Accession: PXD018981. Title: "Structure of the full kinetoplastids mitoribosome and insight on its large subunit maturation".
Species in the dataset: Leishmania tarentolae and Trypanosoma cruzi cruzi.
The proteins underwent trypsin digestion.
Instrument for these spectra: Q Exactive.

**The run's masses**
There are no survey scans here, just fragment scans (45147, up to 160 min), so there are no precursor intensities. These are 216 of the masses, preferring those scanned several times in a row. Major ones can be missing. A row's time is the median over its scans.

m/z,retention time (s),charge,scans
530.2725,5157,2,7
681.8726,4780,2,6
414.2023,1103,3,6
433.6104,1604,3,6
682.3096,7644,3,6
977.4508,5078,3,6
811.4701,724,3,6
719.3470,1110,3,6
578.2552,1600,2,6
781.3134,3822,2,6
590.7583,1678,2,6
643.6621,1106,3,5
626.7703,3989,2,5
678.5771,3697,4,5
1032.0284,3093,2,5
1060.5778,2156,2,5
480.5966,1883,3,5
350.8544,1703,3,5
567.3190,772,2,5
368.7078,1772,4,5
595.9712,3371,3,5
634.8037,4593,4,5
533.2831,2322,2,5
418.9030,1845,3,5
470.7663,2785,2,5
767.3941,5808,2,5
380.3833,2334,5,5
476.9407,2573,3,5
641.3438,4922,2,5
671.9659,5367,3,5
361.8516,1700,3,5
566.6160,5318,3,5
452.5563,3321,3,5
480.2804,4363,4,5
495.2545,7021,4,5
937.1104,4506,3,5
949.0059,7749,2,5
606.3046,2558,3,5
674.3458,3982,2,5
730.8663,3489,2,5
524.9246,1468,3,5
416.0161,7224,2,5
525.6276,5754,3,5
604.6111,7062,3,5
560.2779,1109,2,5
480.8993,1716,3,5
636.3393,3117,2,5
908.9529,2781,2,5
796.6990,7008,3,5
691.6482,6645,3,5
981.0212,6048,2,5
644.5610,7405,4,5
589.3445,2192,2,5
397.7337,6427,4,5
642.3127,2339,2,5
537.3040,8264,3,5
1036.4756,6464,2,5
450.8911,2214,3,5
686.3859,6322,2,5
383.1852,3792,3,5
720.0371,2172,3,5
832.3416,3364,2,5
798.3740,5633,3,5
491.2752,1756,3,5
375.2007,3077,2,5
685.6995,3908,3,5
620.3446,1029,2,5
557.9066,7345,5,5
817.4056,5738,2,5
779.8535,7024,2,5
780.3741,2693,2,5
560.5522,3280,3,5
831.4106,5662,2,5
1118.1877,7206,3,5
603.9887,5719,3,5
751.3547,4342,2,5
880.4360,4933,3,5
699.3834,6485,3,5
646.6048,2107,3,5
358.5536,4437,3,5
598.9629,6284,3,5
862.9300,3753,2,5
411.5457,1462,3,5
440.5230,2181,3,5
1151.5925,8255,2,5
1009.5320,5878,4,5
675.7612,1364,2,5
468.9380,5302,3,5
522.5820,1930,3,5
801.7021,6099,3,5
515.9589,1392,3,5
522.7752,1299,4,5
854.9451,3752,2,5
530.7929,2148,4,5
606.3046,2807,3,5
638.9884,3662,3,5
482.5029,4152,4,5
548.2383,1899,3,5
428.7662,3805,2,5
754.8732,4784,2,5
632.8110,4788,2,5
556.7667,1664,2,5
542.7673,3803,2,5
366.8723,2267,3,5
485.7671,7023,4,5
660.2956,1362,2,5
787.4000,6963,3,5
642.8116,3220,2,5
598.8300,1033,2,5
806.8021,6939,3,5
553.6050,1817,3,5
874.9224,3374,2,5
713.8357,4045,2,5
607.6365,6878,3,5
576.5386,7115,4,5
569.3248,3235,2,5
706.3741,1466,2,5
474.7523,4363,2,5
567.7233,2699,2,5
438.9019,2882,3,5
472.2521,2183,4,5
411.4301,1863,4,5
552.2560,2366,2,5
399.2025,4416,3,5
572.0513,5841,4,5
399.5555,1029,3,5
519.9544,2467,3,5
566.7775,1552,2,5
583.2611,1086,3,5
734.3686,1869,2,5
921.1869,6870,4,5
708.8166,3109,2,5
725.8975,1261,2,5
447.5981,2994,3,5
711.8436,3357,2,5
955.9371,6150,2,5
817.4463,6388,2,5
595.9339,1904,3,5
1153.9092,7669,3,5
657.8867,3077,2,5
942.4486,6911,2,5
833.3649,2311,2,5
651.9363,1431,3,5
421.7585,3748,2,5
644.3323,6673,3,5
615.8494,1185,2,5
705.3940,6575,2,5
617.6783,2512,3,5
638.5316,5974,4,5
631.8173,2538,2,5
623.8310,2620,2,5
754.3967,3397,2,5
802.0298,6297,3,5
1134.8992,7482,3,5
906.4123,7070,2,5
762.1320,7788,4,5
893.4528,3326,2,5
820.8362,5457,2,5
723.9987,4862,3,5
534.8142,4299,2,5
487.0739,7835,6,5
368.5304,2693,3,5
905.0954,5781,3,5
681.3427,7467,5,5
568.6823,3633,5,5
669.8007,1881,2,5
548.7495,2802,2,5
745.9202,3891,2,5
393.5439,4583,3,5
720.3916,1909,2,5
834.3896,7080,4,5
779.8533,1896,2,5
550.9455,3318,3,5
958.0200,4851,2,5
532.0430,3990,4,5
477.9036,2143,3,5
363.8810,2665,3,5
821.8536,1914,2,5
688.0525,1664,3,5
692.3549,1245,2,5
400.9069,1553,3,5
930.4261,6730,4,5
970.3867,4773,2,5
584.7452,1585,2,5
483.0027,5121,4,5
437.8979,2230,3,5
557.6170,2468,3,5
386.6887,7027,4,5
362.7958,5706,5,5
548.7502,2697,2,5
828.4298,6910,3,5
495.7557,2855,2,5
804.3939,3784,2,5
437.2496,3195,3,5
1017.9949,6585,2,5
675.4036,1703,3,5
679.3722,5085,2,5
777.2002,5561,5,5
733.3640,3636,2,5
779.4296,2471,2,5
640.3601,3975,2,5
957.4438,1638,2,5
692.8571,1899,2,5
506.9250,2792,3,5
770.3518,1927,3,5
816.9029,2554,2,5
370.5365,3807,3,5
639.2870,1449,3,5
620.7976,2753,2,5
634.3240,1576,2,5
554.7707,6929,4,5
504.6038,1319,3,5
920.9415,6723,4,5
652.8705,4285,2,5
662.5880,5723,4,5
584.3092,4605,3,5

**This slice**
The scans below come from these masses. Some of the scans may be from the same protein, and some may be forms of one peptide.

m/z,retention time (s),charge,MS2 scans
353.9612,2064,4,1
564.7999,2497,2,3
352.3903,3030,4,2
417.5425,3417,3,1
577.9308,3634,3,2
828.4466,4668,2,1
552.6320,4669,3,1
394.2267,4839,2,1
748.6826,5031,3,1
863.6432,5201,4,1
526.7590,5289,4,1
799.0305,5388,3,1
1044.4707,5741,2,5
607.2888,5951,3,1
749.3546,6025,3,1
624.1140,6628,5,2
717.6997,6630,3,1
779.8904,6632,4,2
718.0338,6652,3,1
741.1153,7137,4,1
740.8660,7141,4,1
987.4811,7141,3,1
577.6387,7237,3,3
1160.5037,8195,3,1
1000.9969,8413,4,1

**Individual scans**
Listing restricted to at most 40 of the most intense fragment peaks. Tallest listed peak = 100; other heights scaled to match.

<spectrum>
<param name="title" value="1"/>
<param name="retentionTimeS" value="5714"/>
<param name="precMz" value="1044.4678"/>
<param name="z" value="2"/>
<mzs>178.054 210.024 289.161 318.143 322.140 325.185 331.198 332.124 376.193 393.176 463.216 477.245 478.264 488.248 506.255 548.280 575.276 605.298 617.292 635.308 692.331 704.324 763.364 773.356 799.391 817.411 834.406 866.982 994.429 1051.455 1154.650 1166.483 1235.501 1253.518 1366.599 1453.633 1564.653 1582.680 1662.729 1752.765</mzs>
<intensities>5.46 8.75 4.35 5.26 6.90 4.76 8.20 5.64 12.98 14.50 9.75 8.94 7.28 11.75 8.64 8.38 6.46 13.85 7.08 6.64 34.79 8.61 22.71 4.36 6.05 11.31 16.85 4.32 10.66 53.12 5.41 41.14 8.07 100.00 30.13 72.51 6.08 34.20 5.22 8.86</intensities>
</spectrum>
Assignments: 289.161: y2, 318.143: b3-H2O, 322.140: int(TYG), 376.193: y3, 393.176: b4, 463.216: int(YGLE), 477.245: y4, 478.264: a5, 488.248: b5-H2O, 506.255: b5, 548.280: y5, 605.298: y6, 617.292: b6-H2O, 635.308: b6, 692.331: y7, 704.324: b7-H2O, 763.364: y8, 817.411: b8-H2O, 834.406: y9, 994.429: y10, 1051.455: y11, 1166.483: y12, 1235.501: y13-H2O, 1253.518: y13, 1366.599: y14, 1453.633: y15, 1564.653: y16-H2O, 1582.680: y16, 1752.765: y18
Match: ATYGLESLSDGC[Carbamidomethyl]AASGATSNR
Conf.: 99%

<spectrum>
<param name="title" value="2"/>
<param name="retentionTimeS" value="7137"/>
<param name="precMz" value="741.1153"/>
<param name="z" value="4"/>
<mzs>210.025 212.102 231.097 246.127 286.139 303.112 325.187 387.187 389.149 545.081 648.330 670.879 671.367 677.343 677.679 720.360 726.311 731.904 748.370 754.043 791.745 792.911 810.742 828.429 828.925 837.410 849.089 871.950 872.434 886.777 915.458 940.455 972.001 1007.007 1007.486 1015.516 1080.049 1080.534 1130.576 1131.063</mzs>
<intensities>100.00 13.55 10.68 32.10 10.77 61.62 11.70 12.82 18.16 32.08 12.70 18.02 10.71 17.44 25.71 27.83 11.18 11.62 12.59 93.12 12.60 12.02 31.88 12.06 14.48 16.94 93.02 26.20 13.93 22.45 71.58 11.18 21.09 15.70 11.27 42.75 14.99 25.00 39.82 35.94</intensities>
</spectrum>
Assignments: 231.097: int(TE), 286.139: int(IDG), 303.112: b3, 387.187: int(DGIT), 389.149: int(C[Carbamidomethyl]ID), 648.330: y18+++, 670.879: y12++, 677.343: y19+++, 677.679: y19+++ iso1, 720.360: y20+++, 754.043: y21+++, 791.745: y22+++, 792.911: y14++, 810.742: y23+++, 828.429: y15++, 828.925: y15++ iso1, 849.089: y24+++, 871.950: y16++, 886.777: y25+++, 915.458: y17++, 972.001: y18++, 1007.007: y19-NH3++, 1015.516: y19++, 1080.049: y20++, 1130.576: y21++
Match: AAC[Carbamidomethyl]IDGITESISSAEDATAERAEARPLR at M+1
Conf.: 90%

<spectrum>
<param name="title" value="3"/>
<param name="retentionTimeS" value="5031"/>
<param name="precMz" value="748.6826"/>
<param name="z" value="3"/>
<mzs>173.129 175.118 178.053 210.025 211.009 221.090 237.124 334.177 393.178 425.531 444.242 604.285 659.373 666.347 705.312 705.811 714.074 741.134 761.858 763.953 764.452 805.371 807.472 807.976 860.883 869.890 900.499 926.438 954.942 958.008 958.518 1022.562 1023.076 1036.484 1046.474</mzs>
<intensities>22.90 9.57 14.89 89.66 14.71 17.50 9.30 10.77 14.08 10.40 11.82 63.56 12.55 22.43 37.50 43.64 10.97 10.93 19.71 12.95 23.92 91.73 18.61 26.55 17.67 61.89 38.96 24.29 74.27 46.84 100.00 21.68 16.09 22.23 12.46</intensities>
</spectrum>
Assignments: 175.118: y1, 221.090: int(YG), 334.177: int(YGL), 393.178: b4, 604.285: y12++, 705.312: y14++, 705.811: y14++ iso1, 761.858: y15++, 805.371: y16++, 860.883: y17-H2O++, 869.890: y17++, 926.438: y18++, 954.942: y19++, 1036.484: y20++
Match: ATYGLESLSDGC[Carbamidomethyl]AASGATSNRR
Conf.: 90%

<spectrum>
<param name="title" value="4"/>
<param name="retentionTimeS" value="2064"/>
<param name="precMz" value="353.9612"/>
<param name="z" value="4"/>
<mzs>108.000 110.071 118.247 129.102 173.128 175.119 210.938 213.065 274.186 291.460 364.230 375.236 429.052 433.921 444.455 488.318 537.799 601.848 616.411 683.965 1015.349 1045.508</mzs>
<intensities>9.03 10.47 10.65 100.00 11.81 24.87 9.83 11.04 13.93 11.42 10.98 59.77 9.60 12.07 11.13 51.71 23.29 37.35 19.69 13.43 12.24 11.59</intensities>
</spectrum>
Assignments: 175.119: y1, 274.186: y2, 364.230: y6-NH3++, 375.236: y3, 433.921: y11+++, 488.318: y4, 537.799: y9++, 601.848: y10++, 616.411: y5
Match: IPKSNEQKLTVR
Conf.: 99%

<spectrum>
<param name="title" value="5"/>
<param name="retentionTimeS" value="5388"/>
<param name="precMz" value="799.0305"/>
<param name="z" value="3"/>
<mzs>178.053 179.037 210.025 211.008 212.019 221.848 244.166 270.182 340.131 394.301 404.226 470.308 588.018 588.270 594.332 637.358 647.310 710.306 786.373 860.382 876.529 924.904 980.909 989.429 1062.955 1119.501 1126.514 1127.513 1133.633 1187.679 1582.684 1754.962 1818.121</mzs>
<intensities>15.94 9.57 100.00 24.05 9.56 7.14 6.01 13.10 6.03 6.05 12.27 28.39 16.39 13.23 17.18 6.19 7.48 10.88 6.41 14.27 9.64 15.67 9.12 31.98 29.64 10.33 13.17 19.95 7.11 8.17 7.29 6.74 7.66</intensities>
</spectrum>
Assignments: 270.182: b3, 404.226: y3, 588.270: y11++, 647.310: y6, 710.306: y13++, 860.382: y16++, 924.904: y17++, 980.909: y18-NH3++, 989.429: y18++, 1062.955: y19++, 1119.501: y20++
Match: GVLFEENSVEDDRDAAAGDTQR at M+1
Conf.: 90%

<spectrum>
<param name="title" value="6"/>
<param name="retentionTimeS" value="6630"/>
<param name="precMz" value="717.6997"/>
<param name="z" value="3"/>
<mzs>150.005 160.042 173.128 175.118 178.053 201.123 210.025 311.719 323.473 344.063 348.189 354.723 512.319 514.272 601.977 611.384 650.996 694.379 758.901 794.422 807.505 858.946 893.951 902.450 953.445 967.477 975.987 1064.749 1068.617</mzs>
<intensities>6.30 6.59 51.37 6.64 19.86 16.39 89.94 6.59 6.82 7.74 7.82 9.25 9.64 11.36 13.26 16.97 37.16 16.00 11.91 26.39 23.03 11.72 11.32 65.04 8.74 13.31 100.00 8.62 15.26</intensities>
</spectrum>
Assignments: 173.128: a2, 175.118: y1, 201.123: b2, 348.189: b3, 650.996: y16+++, 694.379: y11++, 758.901: y12++, 794.422: y13++, 858.946: y14++, 893.951: y15-NH3++, 902.450: y15++, 967.477: y16-NH3++, 975.987: y16++
Match: TVFSEAEKADILQC[Carbamidomethyl]VERR
Conf.: 90%
Another precursor seems to contribute: ERIIVPVFNLNNEVTHTR (3+, m/z 717.73): 512.319: b4, 514.272: y4, 611.384: b5, 807.505: b7, 1068.617: b9

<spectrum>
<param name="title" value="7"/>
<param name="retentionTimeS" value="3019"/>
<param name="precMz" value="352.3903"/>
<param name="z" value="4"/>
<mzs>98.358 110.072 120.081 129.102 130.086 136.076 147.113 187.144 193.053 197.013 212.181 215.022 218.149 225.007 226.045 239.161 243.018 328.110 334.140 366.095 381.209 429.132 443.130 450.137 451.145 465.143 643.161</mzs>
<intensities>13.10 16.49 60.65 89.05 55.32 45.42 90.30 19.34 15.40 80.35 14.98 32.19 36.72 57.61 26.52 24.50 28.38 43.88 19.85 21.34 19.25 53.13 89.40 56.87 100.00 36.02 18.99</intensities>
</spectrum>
Assignments: no ion series assigned
Match: unassigned

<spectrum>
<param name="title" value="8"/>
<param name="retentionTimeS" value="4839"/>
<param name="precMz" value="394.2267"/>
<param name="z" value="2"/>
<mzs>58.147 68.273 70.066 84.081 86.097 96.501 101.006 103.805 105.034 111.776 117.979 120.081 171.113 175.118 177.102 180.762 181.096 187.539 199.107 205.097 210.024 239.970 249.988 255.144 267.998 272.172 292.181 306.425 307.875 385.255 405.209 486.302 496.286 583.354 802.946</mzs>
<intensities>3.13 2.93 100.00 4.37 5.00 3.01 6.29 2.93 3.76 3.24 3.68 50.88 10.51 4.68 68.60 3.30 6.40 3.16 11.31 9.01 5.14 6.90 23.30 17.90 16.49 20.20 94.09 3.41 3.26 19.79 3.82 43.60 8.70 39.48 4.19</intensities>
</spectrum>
Assignments: 70.066: imm. P, 86.097: imm. L/I, 120.081: imm. F, 171.113: int(PT-CO), 175.118: y1, 177.102: a2, 181.096: int(PT-H2O), 199.107: int(PT), 205.097: b2, 255.144: y2-NH3, 272.172: y2, 292.181: y5++, 385.255: y3, 486.302: y4, 583.354: y5
Match: GFPTIPR
Conf.: 85%

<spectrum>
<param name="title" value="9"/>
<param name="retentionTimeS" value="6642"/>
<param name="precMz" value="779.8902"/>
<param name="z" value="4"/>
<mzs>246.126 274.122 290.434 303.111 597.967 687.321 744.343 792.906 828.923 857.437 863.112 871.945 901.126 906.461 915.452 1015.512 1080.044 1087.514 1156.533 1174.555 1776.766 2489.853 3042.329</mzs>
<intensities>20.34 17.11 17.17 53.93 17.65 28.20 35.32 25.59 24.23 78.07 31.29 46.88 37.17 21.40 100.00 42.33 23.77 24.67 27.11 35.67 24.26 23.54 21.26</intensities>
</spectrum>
Assignments: 246.126: int(C[Carbamidomethyl]I-CO), 274.122: int(C[Carbamidomethyl]I), 303.111: int(AAC[Carbamidomethyl]), 687.321: b6, 744.343: b7, 792.906: y14++, 857.437: b8, 871.945: y16++, 906.461: y17-H2O++, 915.452: y17++, 1015.512: y19++, 1080.044: y20++, 1087.514: b10, 1156.533: b11-H2O, 1174.555: b11
Match: RAAC[Carbamidomethyl]IDGITESISSAEDATAERAEARPLR
Conf.: 90%

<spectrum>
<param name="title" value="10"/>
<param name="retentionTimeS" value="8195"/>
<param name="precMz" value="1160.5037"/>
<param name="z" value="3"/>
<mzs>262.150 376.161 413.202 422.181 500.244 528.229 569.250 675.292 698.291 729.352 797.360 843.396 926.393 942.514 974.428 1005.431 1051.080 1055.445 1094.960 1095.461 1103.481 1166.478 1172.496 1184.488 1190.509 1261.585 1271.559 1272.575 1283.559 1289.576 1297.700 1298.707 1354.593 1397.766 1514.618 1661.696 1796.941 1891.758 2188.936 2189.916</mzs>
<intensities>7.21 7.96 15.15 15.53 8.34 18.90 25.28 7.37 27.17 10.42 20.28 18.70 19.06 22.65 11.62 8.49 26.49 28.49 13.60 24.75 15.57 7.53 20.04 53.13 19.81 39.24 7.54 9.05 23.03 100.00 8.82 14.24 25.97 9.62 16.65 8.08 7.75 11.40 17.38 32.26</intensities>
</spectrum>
Assignments: 262.150: y2, 413.202: b7-H2O++, 422.181: y3, 500.244: b4, 528.229: y8++, 569.250: y4, 698.291: y5, 729.352: b6, 797.360: y6, 843.396: b7, 926.393: y7, 974.428: b8, 1055.445: y8, 1094.960: y18++, 1095.461: y18++ iso1, 1103.481: b9, 1166.478: y9-H2O, 1172.496: b10-H2O, 1184.488: y9, 1190.509: b10, 1261.585: a11, 1271.559: b11-H2O, 1283.559: y10, 1289.576: b11, 1354.593: y11, 1514.618: y12, 1661.696: y13, 1891.758: y15, 2188.936: y18
Match: RLDDTQNMESVPSLDDFC[Carbamidomethyl]AVEEEVEFC[Carbamidomethyl]SR at M+2
Conf.: 99%

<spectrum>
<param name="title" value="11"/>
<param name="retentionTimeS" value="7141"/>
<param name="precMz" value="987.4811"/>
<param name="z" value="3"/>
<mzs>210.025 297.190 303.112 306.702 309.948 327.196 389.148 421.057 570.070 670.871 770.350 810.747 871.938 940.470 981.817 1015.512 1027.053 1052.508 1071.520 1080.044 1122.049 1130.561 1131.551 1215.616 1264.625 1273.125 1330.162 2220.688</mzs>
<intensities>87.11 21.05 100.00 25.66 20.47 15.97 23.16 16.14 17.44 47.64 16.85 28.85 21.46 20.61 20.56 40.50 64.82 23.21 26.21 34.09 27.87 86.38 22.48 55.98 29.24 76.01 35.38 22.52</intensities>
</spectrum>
Compared with scan 9, this peptide measures about 156.11 Da lighter. Recurring here: that scan's y16++, y19++ and y20++.
Assignments: 303.112: b3, 306.702: y5++, 389.148: int(C[Carbamidomethyl]ID), 670.871: y12++, 871.938: y16++, 981.817: parent-NH3+++, 1015.512: y19++, 1071.520: y20-NH3++, 1080.044: y20++, 1122.049: y21-NH3++, 1130.561: y21++, 1131.551: b11, 1215.616: y23++, 1264.625: y24-NH3++, 1273.125: y24++
Match: AAC[Carbamidomethyl]IDGITESISSAEDATAERAEARPLR
Conf.: 90%

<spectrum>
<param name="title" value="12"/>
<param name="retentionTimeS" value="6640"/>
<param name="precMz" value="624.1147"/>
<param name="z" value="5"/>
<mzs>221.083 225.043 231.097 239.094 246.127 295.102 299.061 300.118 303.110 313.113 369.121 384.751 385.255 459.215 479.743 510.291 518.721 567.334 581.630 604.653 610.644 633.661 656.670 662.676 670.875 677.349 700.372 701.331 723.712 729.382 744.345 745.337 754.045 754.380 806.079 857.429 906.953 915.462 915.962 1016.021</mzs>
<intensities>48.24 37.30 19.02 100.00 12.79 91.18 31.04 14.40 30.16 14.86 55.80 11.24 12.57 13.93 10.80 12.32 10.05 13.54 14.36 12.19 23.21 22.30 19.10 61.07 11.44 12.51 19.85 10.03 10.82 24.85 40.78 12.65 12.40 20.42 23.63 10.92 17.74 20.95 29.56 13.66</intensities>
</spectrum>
Same neutral mass as scan 9, at another charge and at about the same time. Recurring here: scan 9's b7, b8 and y17++.
Assignments: 303.110: int(AAC[Carbamidomethyl]), 385.255: y3, 459.215: b4, 479.743: b9++, 581.630: y16+++, 610.644: y17+++, 670.875: y12++, 677.349: y19+++, 744.345: b7, 754.045: y21+++, 754.380: y21+++ iso1, 857.429: b8, 906.953: y17-NH3++, 915.462: y17++, 915.962: y17++ iso1
Match: RAAC[Carbamidomethyl]IDGITESISSAEDATAERAEARPLR
Conf.: 90%

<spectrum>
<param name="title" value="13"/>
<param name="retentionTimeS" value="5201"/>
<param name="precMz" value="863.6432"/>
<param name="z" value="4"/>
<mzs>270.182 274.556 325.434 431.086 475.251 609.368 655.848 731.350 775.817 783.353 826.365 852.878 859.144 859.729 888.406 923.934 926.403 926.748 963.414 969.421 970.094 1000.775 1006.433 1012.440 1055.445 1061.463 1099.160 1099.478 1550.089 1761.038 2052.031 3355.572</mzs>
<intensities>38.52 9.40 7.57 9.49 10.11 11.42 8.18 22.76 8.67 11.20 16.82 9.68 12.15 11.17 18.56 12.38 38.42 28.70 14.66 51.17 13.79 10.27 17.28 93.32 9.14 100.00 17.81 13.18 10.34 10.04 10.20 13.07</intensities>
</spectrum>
Assignments: 270.182: b3, 475.251: y4, 731.350: y12++, 783.353: y21+++, 826.365: y22+++, 859.144: parent-H2O++++, 888.406: y16++, 923.934: y17++, 926.403: y25+++, 969.421: y26+++, 1012.440: y27+++, 1061.463: y28+++, 1099.160: y29+++
Match: GVLFEENSVEDDRDAAAGDTQRQETQDEQAK
Conf.: 90%

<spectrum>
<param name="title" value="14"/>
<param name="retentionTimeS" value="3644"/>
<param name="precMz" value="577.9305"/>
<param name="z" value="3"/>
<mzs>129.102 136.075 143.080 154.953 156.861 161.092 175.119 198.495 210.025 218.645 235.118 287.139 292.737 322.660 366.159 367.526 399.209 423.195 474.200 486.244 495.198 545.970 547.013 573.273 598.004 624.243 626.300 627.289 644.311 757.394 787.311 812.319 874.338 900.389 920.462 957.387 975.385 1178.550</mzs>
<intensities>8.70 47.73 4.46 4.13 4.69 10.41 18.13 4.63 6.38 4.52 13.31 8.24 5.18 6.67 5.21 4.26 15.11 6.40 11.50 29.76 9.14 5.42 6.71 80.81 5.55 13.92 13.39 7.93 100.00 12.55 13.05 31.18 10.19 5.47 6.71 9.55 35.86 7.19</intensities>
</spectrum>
Assignments: 136.075: imm. Y, 161.092: a2, 175.119: y1, 235.118: int(PH), 287.139: y5++, 322.660: y6++, 366.159: int(PHM), 399.209: y3, 423.195: b4, 486.244: y4, 495.198: int(PHME), 573.273: y5, 624.243: int(PHMEE), 626.300: y6-H2O, 627.289: y6-NH3, 644.311: y6, 757.394: y7, 787.311: int(PHMEEY), 812.319: b7, 920.462: y8, 957.387: b8-H2O, 975.385: b8, 1178.550: y10
Match: TSPHMEEYLASSSHR
Conf.: 99%

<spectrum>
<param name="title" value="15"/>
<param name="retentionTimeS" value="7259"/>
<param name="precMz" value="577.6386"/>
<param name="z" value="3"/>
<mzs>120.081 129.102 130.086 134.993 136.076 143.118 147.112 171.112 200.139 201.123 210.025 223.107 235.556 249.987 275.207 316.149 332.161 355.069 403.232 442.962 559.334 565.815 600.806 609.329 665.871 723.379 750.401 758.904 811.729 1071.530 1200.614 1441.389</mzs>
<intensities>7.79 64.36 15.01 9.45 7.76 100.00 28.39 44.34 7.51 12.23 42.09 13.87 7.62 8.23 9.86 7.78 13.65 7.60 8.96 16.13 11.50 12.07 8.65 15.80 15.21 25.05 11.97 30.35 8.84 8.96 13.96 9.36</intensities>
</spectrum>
Assignments: no ion series assigned
Match: no peptide assigned

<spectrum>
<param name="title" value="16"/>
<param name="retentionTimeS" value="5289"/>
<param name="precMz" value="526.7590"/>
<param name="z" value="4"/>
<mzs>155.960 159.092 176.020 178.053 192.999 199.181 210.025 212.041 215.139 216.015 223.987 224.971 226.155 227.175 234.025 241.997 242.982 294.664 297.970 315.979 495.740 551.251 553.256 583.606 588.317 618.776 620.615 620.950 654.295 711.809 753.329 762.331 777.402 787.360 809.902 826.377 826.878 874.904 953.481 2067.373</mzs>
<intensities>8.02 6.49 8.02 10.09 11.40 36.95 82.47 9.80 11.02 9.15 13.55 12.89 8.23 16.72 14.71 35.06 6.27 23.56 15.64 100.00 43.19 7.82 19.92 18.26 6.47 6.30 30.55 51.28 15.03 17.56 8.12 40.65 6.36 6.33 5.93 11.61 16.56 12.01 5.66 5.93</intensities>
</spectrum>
Assignments: 159.092: imm. W, 199.181: a2, 227.175: b2, 294.664: y4++, 495.740: y7++, 551.251: y13+++, 553.256: y8++, 583.606: y14+++, 588.317: y4, 618.776: y9++, 654.295: y10++, 711.809: y11++, 753.329: y12-H2O++, 762.331: y12++, 787.360: y6-NH3, 826.377: y13++, 826.878: y13++ iso1, 874.904: y14++
Match: LLEPKTDAMDWTDERQR
Conf.: 99%

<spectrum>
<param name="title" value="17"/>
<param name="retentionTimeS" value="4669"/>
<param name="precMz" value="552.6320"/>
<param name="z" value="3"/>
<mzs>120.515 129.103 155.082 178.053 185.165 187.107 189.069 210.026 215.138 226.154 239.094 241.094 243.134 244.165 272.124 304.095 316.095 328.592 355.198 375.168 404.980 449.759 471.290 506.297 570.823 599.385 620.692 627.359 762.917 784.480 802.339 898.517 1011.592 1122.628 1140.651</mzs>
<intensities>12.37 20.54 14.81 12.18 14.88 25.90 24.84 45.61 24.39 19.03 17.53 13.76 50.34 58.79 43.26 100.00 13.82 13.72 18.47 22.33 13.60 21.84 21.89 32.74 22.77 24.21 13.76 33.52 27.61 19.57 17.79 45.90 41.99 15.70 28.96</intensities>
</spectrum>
Assignments: 129.103: y1-H2O, 189.069: b2, 215.138: int(LE-CO), 226.154: y2-H2O, 243.134: int(LE), 244.165: y2, 272.124: int(GDV), 304.095: b3, 355.198: y3-NH3, 449.759: y8++, 471.290: y4, 506.297: y9++, 570.823: y10++, 599.385: y5, 627.359: y11++, 762.917: y14++, 784.480: y7, 898.517: y8, 1011.592: y9, 1122.628: y10-H2O, 1140.651: y10
Match: MGDVLEINNAKVQPK
Conf.: 99%

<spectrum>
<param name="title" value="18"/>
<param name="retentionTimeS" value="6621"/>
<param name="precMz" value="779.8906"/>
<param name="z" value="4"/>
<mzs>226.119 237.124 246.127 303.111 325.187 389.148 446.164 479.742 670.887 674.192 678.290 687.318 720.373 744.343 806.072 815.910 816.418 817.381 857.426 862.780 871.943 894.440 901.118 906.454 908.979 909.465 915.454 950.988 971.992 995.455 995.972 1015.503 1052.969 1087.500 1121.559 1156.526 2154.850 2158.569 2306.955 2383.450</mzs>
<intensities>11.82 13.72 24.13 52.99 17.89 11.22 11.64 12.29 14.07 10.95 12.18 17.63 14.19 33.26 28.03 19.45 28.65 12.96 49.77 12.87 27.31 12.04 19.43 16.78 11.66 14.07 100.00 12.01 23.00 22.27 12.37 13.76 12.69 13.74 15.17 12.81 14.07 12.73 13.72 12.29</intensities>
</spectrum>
Same precursor as scan 9 and at about the same time. Recurring here: that scan's b6, b7, b8, b10, y16++, y17++ and y19++.
Assignments: 303.111: int(AAC[Carbamidomethyl]), 389.148: int(C[Carbamidomethyl]ID), 479.742: b9++, 687.318: b6, 720.373: y20+++, 744.343: b7, 857.426: b8, 871.943: y16++, 906.454: y17-H2O++, 915.454: y17++, 971.992: y18++, 1015.503: y19++, 1087.500: b10, 1121.559: y21-H2O++, 1156.526: b11-H2O
Match: RAAC[Carbamidomethyl]IDGITESISSAEDATAERAEARPLR
Conf.: 90%

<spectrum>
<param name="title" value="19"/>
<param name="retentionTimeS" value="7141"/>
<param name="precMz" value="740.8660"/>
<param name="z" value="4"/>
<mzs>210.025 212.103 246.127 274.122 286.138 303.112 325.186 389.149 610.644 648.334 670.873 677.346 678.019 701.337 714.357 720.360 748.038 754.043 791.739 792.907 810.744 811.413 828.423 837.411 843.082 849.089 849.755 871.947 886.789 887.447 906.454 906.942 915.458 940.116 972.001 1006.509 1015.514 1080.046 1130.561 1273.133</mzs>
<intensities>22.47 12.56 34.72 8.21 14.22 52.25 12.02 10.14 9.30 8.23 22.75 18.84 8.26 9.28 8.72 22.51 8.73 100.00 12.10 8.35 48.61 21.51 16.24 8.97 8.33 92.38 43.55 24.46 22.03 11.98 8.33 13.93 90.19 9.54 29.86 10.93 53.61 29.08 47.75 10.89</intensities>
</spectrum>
Same neutral mass as scan 11, at another charge and at about the same time. Shared peaks include scan 11's b3, y12++, y16++, y19++, y20++, y21++ and y24++.
Assignments: 246.127: int(C[Carbamidomethyl]I-CO), 274.122: int(C[Carbamidomethyl]I), 286.138: int(IDG), 303.112: b3, 389.149: int(C[Carbamidomethyl]ID), 610.644: y17+++, 648.334: y18+++, 670.873: y12++, 677.346: y19+++, 701.337: b7, 720.360: y20+++, 754.043: y21+++, 791.739: y22+++, 792.907: y14++, 810.744: y23+++, 828.423: y15++, 849.089: y24+++, 871.947: y16++, 886.789: y25+++, 906.454: y17-H2O++, 906.942: y17-NH3++, 915.458: y17++, 940.116: y26+++, 972.001: y18++, 1006.509: y19-H2O++, 1015.514: y19++, 1080.046: y20++, 1130.561: y21++, 1273.133: y24++
Match: AAC[Carbamidomethyl]IDGITESISSAEDATAERAEARPLR
Conf.: 99%

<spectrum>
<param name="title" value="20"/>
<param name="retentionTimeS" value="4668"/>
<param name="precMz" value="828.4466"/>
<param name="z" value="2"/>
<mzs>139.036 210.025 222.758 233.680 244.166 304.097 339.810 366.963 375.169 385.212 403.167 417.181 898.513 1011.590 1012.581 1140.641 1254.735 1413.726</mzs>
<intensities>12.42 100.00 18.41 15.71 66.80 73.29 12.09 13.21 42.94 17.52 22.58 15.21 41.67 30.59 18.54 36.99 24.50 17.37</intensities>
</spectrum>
Same neutral mass as scan 17, at another charge and at about the same time. Shared peaks include that scan's b3, y2, y8, y9 and y10.
Assignments: 244.166: y2, 304.097: b3, 375.169: a4, 385.212: int(GDVL), 403.167: b4, 898.513: y8, 1011.590: y9, 1140.641: y10
Match: MGDVLEINNAKVQPK
Conf.: 90%

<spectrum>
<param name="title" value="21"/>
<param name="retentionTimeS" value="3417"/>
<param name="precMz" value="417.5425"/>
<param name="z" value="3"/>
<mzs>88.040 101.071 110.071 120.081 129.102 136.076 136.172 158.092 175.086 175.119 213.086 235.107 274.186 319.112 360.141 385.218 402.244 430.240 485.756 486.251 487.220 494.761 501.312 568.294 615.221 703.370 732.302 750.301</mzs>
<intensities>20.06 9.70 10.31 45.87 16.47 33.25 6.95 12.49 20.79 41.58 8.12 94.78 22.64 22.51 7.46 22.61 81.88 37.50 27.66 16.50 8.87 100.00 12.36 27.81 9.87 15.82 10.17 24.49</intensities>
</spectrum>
Assignments: 88.040: a1, 101.071: imm. Q, 120.081: imm. F, 158.092: y1-NH3, 175.119: y1, 235.107: a2, 274.186: y2, 385.218: y3-NH3, 402.244: y3, 430.240: y7++, 485.756: y8-H2O++, 486.251: y8-NH3++, 494.761: y8++, 501.312: y4, 568.294: y9++, 703.370: y6, 750.301: b6
Match: DFERDSVQVR
Conf.: 99%

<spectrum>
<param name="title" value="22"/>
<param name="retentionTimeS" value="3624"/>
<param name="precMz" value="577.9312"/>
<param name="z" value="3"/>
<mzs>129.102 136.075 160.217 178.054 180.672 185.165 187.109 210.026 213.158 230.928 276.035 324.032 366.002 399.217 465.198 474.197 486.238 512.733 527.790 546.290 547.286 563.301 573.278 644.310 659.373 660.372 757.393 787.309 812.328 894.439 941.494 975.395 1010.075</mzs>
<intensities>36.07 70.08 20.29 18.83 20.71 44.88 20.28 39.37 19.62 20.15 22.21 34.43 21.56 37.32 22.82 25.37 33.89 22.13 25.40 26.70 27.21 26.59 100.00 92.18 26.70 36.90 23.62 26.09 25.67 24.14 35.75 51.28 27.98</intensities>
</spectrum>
The same precursor as scan 14 and at about the same time. Shared peaks include scan 14's b7, b8, y3, y4, y5, y6 and y7.
Assignments: 136.075: imm. Y, 399.217: y3, 486.238: y4, 573.278: y5, 644.310: y6, 757.393: y7, 787.309: int(PHMEEY), 812.328: b7, 975.395: b8
Match: TSPHMEEYLASSSHR
Conf.: 90%

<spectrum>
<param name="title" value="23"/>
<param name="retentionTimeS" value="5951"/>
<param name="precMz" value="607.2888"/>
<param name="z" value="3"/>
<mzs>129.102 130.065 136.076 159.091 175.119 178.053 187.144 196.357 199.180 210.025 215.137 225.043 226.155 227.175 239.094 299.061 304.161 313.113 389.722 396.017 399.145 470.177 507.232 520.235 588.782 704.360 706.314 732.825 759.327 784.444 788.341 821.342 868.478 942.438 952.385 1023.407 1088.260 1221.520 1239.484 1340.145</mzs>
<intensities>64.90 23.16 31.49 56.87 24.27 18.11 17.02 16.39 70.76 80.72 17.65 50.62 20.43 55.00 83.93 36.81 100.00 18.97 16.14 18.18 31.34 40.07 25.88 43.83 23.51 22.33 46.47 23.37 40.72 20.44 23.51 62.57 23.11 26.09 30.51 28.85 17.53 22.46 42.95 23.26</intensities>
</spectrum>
Against scan 16, the neutral mass is about 284.16 Da lighter. Recurring here: scan 16's b2. Moved by the same mass, divided by the ion's charge: scan 16's y4 to 304.161 (y2 here), y14++ to 732.825 (y12++ here).
Assignments: 159.091: imm. W, 175.119: y1, 199.180: a2, 226.155: int(PK), 227.175: b2, 304.161: y2, 520.235: y4, 706.314: y5, 732.825: y12++, 788.341: y13-H2O++, 821.342: y6, 868.478: b8, 952.385: y7, 1023.407: y8, 1239.484: y10
Match: LLEPKTDAMDWTDER
Conf.: 99%

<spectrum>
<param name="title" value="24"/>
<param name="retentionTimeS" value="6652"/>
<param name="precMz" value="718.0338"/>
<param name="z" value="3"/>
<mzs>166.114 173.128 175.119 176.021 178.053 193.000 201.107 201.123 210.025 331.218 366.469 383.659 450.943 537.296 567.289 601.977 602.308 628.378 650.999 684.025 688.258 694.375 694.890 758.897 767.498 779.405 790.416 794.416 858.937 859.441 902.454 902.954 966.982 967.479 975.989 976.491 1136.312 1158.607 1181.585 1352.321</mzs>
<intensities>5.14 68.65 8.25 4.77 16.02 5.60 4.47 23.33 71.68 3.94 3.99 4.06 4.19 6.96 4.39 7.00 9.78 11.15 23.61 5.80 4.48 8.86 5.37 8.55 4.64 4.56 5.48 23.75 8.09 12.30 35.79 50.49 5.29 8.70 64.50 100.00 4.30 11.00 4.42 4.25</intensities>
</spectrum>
Assignments: 166.114: y2++, 173.128: a2, 175.119: y1, 201.123: b2, 331.218: y2, 537.296: y8++, 694.375: y11++, 758.897: y12++, 794.416: y13++, 858.937: y14++, 859.441: y14++ iso1, 902.454: y15++, 902.954: y15++ iso1, 966.982: y16-H2O++, 967.479: y16-NH3++, 975.989: y16++, 976.491: y16++ iso1
Match: TVFSEAEKADILQC[Carbamidomethyl]VERR at M+1
Conf.: 99%

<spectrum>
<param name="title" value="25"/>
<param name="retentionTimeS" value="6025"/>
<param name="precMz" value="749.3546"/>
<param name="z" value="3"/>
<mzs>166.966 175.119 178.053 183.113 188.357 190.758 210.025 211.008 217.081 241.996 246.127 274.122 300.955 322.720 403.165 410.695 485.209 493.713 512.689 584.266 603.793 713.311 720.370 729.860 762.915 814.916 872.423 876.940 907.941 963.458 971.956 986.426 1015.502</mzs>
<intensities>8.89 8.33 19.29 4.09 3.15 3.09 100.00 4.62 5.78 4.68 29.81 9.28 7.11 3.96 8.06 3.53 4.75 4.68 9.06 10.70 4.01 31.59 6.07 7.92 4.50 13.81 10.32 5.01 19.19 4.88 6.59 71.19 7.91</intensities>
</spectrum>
Assignments: 175.119: y1, 217.081: b2, 729.860: y11++, 814.916: y13++, 872.423: y14++, 907.941: y15++, 963.458: y16-NH3++, 1015.502: y17++
Match: TDSQADAVTVYENQMYVRR
Conf.: 90%

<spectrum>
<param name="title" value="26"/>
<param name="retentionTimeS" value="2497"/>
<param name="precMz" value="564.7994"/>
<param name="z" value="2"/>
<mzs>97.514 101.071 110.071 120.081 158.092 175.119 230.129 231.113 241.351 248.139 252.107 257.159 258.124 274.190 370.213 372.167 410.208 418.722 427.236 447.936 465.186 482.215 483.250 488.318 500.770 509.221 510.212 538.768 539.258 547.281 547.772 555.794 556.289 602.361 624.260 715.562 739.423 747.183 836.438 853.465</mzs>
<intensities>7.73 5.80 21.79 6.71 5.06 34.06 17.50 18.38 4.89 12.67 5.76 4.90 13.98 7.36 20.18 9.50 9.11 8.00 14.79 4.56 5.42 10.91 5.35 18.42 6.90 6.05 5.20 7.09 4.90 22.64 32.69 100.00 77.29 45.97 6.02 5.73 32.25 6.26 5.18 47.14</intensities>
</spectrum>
Assignments: 101.071: a1, 110.071: imm. H, 120.081: imm. F, 158.092: y1-NH3, 175.119: y1, 248.139: a2, 252.107: int(NH), 257.159: y2-NH3, 258.124: b2-H2O, 274.190: y2, 370.213: y6++, 372.167: b3-H2O, 418.722: y7-NH3++, 427.236: y7++, 488.318: y4, 500.770: y8++, 509.221: b4-H2O, 510.212: b4-NH3, 555.794: parent-H2O++, 556.289: parent-NH3++, 602.361: y5, 624.260: b5-NH3, 739.423: y6, 836.438: y7-NH3, 853.465: y7
Match: QFNHNTLVR
Conf.: 99%

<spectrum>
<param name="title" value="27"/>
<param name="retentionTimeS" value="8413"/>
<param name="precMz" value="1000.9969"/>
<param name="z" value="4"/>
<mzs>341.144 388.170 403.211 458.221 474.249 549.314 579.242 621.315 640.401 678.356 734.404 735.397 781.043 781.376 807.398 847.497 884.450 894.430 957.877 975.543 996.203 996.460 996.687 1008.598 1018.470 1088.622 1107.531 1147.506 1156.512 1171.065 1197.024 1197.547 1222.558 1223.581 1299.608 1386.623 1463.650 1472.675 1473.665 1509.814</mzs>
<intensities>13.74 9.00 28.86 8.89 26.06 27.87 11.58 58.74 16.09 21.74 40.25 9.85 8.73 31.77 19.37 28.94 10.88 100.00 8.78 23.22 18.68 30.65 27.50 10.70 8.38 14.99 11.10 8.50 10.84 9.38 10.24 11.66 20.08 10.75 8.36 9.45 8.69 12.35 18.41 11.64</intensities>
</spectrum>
Assignments: 341.144: int(PAGD), 403.211: y3, 474.249: y4, 621.315: y5, 640.401: b6, 734.404: y6, 847.497: y7, 975.543: y8, 1008.598: b10, 1088.622: y9, 1197.024: y23++, 1509.814: b16
Match: IAKVDLPATVTATGGNPAGDDAGGMEDGDDVLQLLFAMPR at M+2
Conf.: 90%

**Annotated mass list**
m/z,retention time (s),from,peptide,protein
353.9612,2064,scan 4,IPKSNEQKLTVR,Present in the outer mitochondrial membrane proteome 37 (A0A2V2X772)
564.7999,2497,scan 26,QFNHNTLVR,Uncharacterized protein (A0A2V2WK95)
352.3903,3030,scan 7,no label,-
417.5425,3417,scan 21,DFERDSVQVR,Present in the outer mitochondrial membrane proteome 37 (A0A2V2X772)
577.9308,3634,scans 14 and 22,TSPHMEEYLASSSHR,DUF4460 domain-containing protein (A0A2V2WDG6)
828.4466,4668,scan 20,MGDVLEINNAKVQPK,DUF4460 domain-containing protein (A0A2V2WDG6)
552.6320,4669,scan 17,MGDVLEINNAKVQPK,DUF4460 domain-containing protein (A0A2V2WDG6)
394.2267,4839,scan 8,GFPTIPR,DUF4460 domain-containing protein (A0A2V2WDG6)
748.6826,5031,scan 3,ATYGLESLSDGC[Carbamidomethyl]AASGATSNRR,Uncharacterized protein (A0A2V2WK95)
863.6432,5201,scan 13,GVLFEENSVEDDRDAAAGDTQRQETQDEQAK,Present in the outer mitochondrial membrane proteome 37 (A0A2V2X772)
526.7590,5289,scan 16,LLEPKTDAMDWTDERQR,Present in the outer mitochondrial membrane proteome 37 (A0A2V2X772)
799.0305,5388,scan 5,GVLFEENSVEDDRDAAAGDTQR at M+1,Present in the outer mitochondrial membrane proteome 37 (A0A2V2X772)
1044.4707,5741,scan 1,ATYGLESLSDGC[Carbamidomethyl]AASGATSNR,Uncharacterized protein (A0A2V2WK95)
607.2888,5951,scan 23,LLEPKTDAMDWTDER,Present in the outer mitochondrial membrane proteome 37 (A0A2V2X772)
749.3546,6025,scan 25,TDSQADAVTVYENQMYVRR,Present in the outer mitochondrial membrane proteome 37 (A0A2V2X772)
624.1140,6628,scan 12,RAAC[Carbamidomethyl]IDGITESISSAEDATAERAEARPLR,DUF4460 domain-containing protein (A0A2V2WDG6)
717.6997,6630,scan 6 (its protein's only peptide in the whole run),TVFSEAEKADILQC[Carbamidomethyl]VERR,Uncharacterized protein (A0A2V2V4V2) (rests on one peptide)
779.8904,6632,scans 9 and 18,RAAC[Carbamidomethyl]IDGITESISSAEDATAERAEARPLR,DUF4460 domain-containing protein (A0A2V2WDG6)
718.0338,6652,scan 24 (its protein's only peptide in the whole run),TVFSEAEKADILQC[Carbamidomethyl]VERR at M+1,Uncharacterized protein (A0A2V2V4V2) (rests on one peptide)
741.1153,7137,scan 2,AAC[Carbamidomethyl]IDGITESISSAEDATAERAEARPLR at M+1,DUF4460 domain-containing protein (A0A2V2WDG6)
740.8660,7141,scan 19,AAC[Carbamidomethyl]IDGITESISSAEDATAERAEARPLR,DUF4460 domain-containing protein (A0A2V2WDG6)
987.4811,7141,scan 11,AAC[Carbamidomethyl]IDGITESISSAEDATAERAEARPLR,DUF4460 domain-containing protein (A0A2V2WDG6)
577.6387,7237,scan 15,no label,-
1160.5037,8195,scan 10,RLDDTQNMESVPSLDDFC[Carbamidomethyl]AVEEEVEFC[Carbamidomethyl]SR at M+2,Uncharacterized protein (A0A2V2WK95)
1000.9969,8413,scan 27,IAKVDLPATVTATGGNPAGDDAGGMEDGDDVLQLLFAMPR at M+2,Present in the outer mitochondrial membrane proteome 37 (A0A2V2X772)

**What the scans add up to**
- Scans 1, 3, 10 and 26: 4 peptides of Uncharacterized protein (C3747_22g1705c, A0A2V2WK95, Trypanosoma cruzi). These scans cover residues 62-120 of its 120 residues.
- Scans 2, 8, 9, 11, 12, 14, 17, 18, 19, 20 and 22: 5 peptides of DUF4460 domain-containing protein (C3747_126g128, A0A2V2WDG6, Trypanosoma cruzi). These scans cover residues 139-167, 546-560 and 647-668 of its 674 residues.
- Scans 4, 5, 13, 16, 21, 23, 25 and 27: 8 peptides of Present in the outer mitochondrial membrane proteome 37 (C3747_26g219, A0A2V2X772, Trypanosoma cruzi). These scans cover residues 21-89, 102-132 and 512-540 of its 579 residues.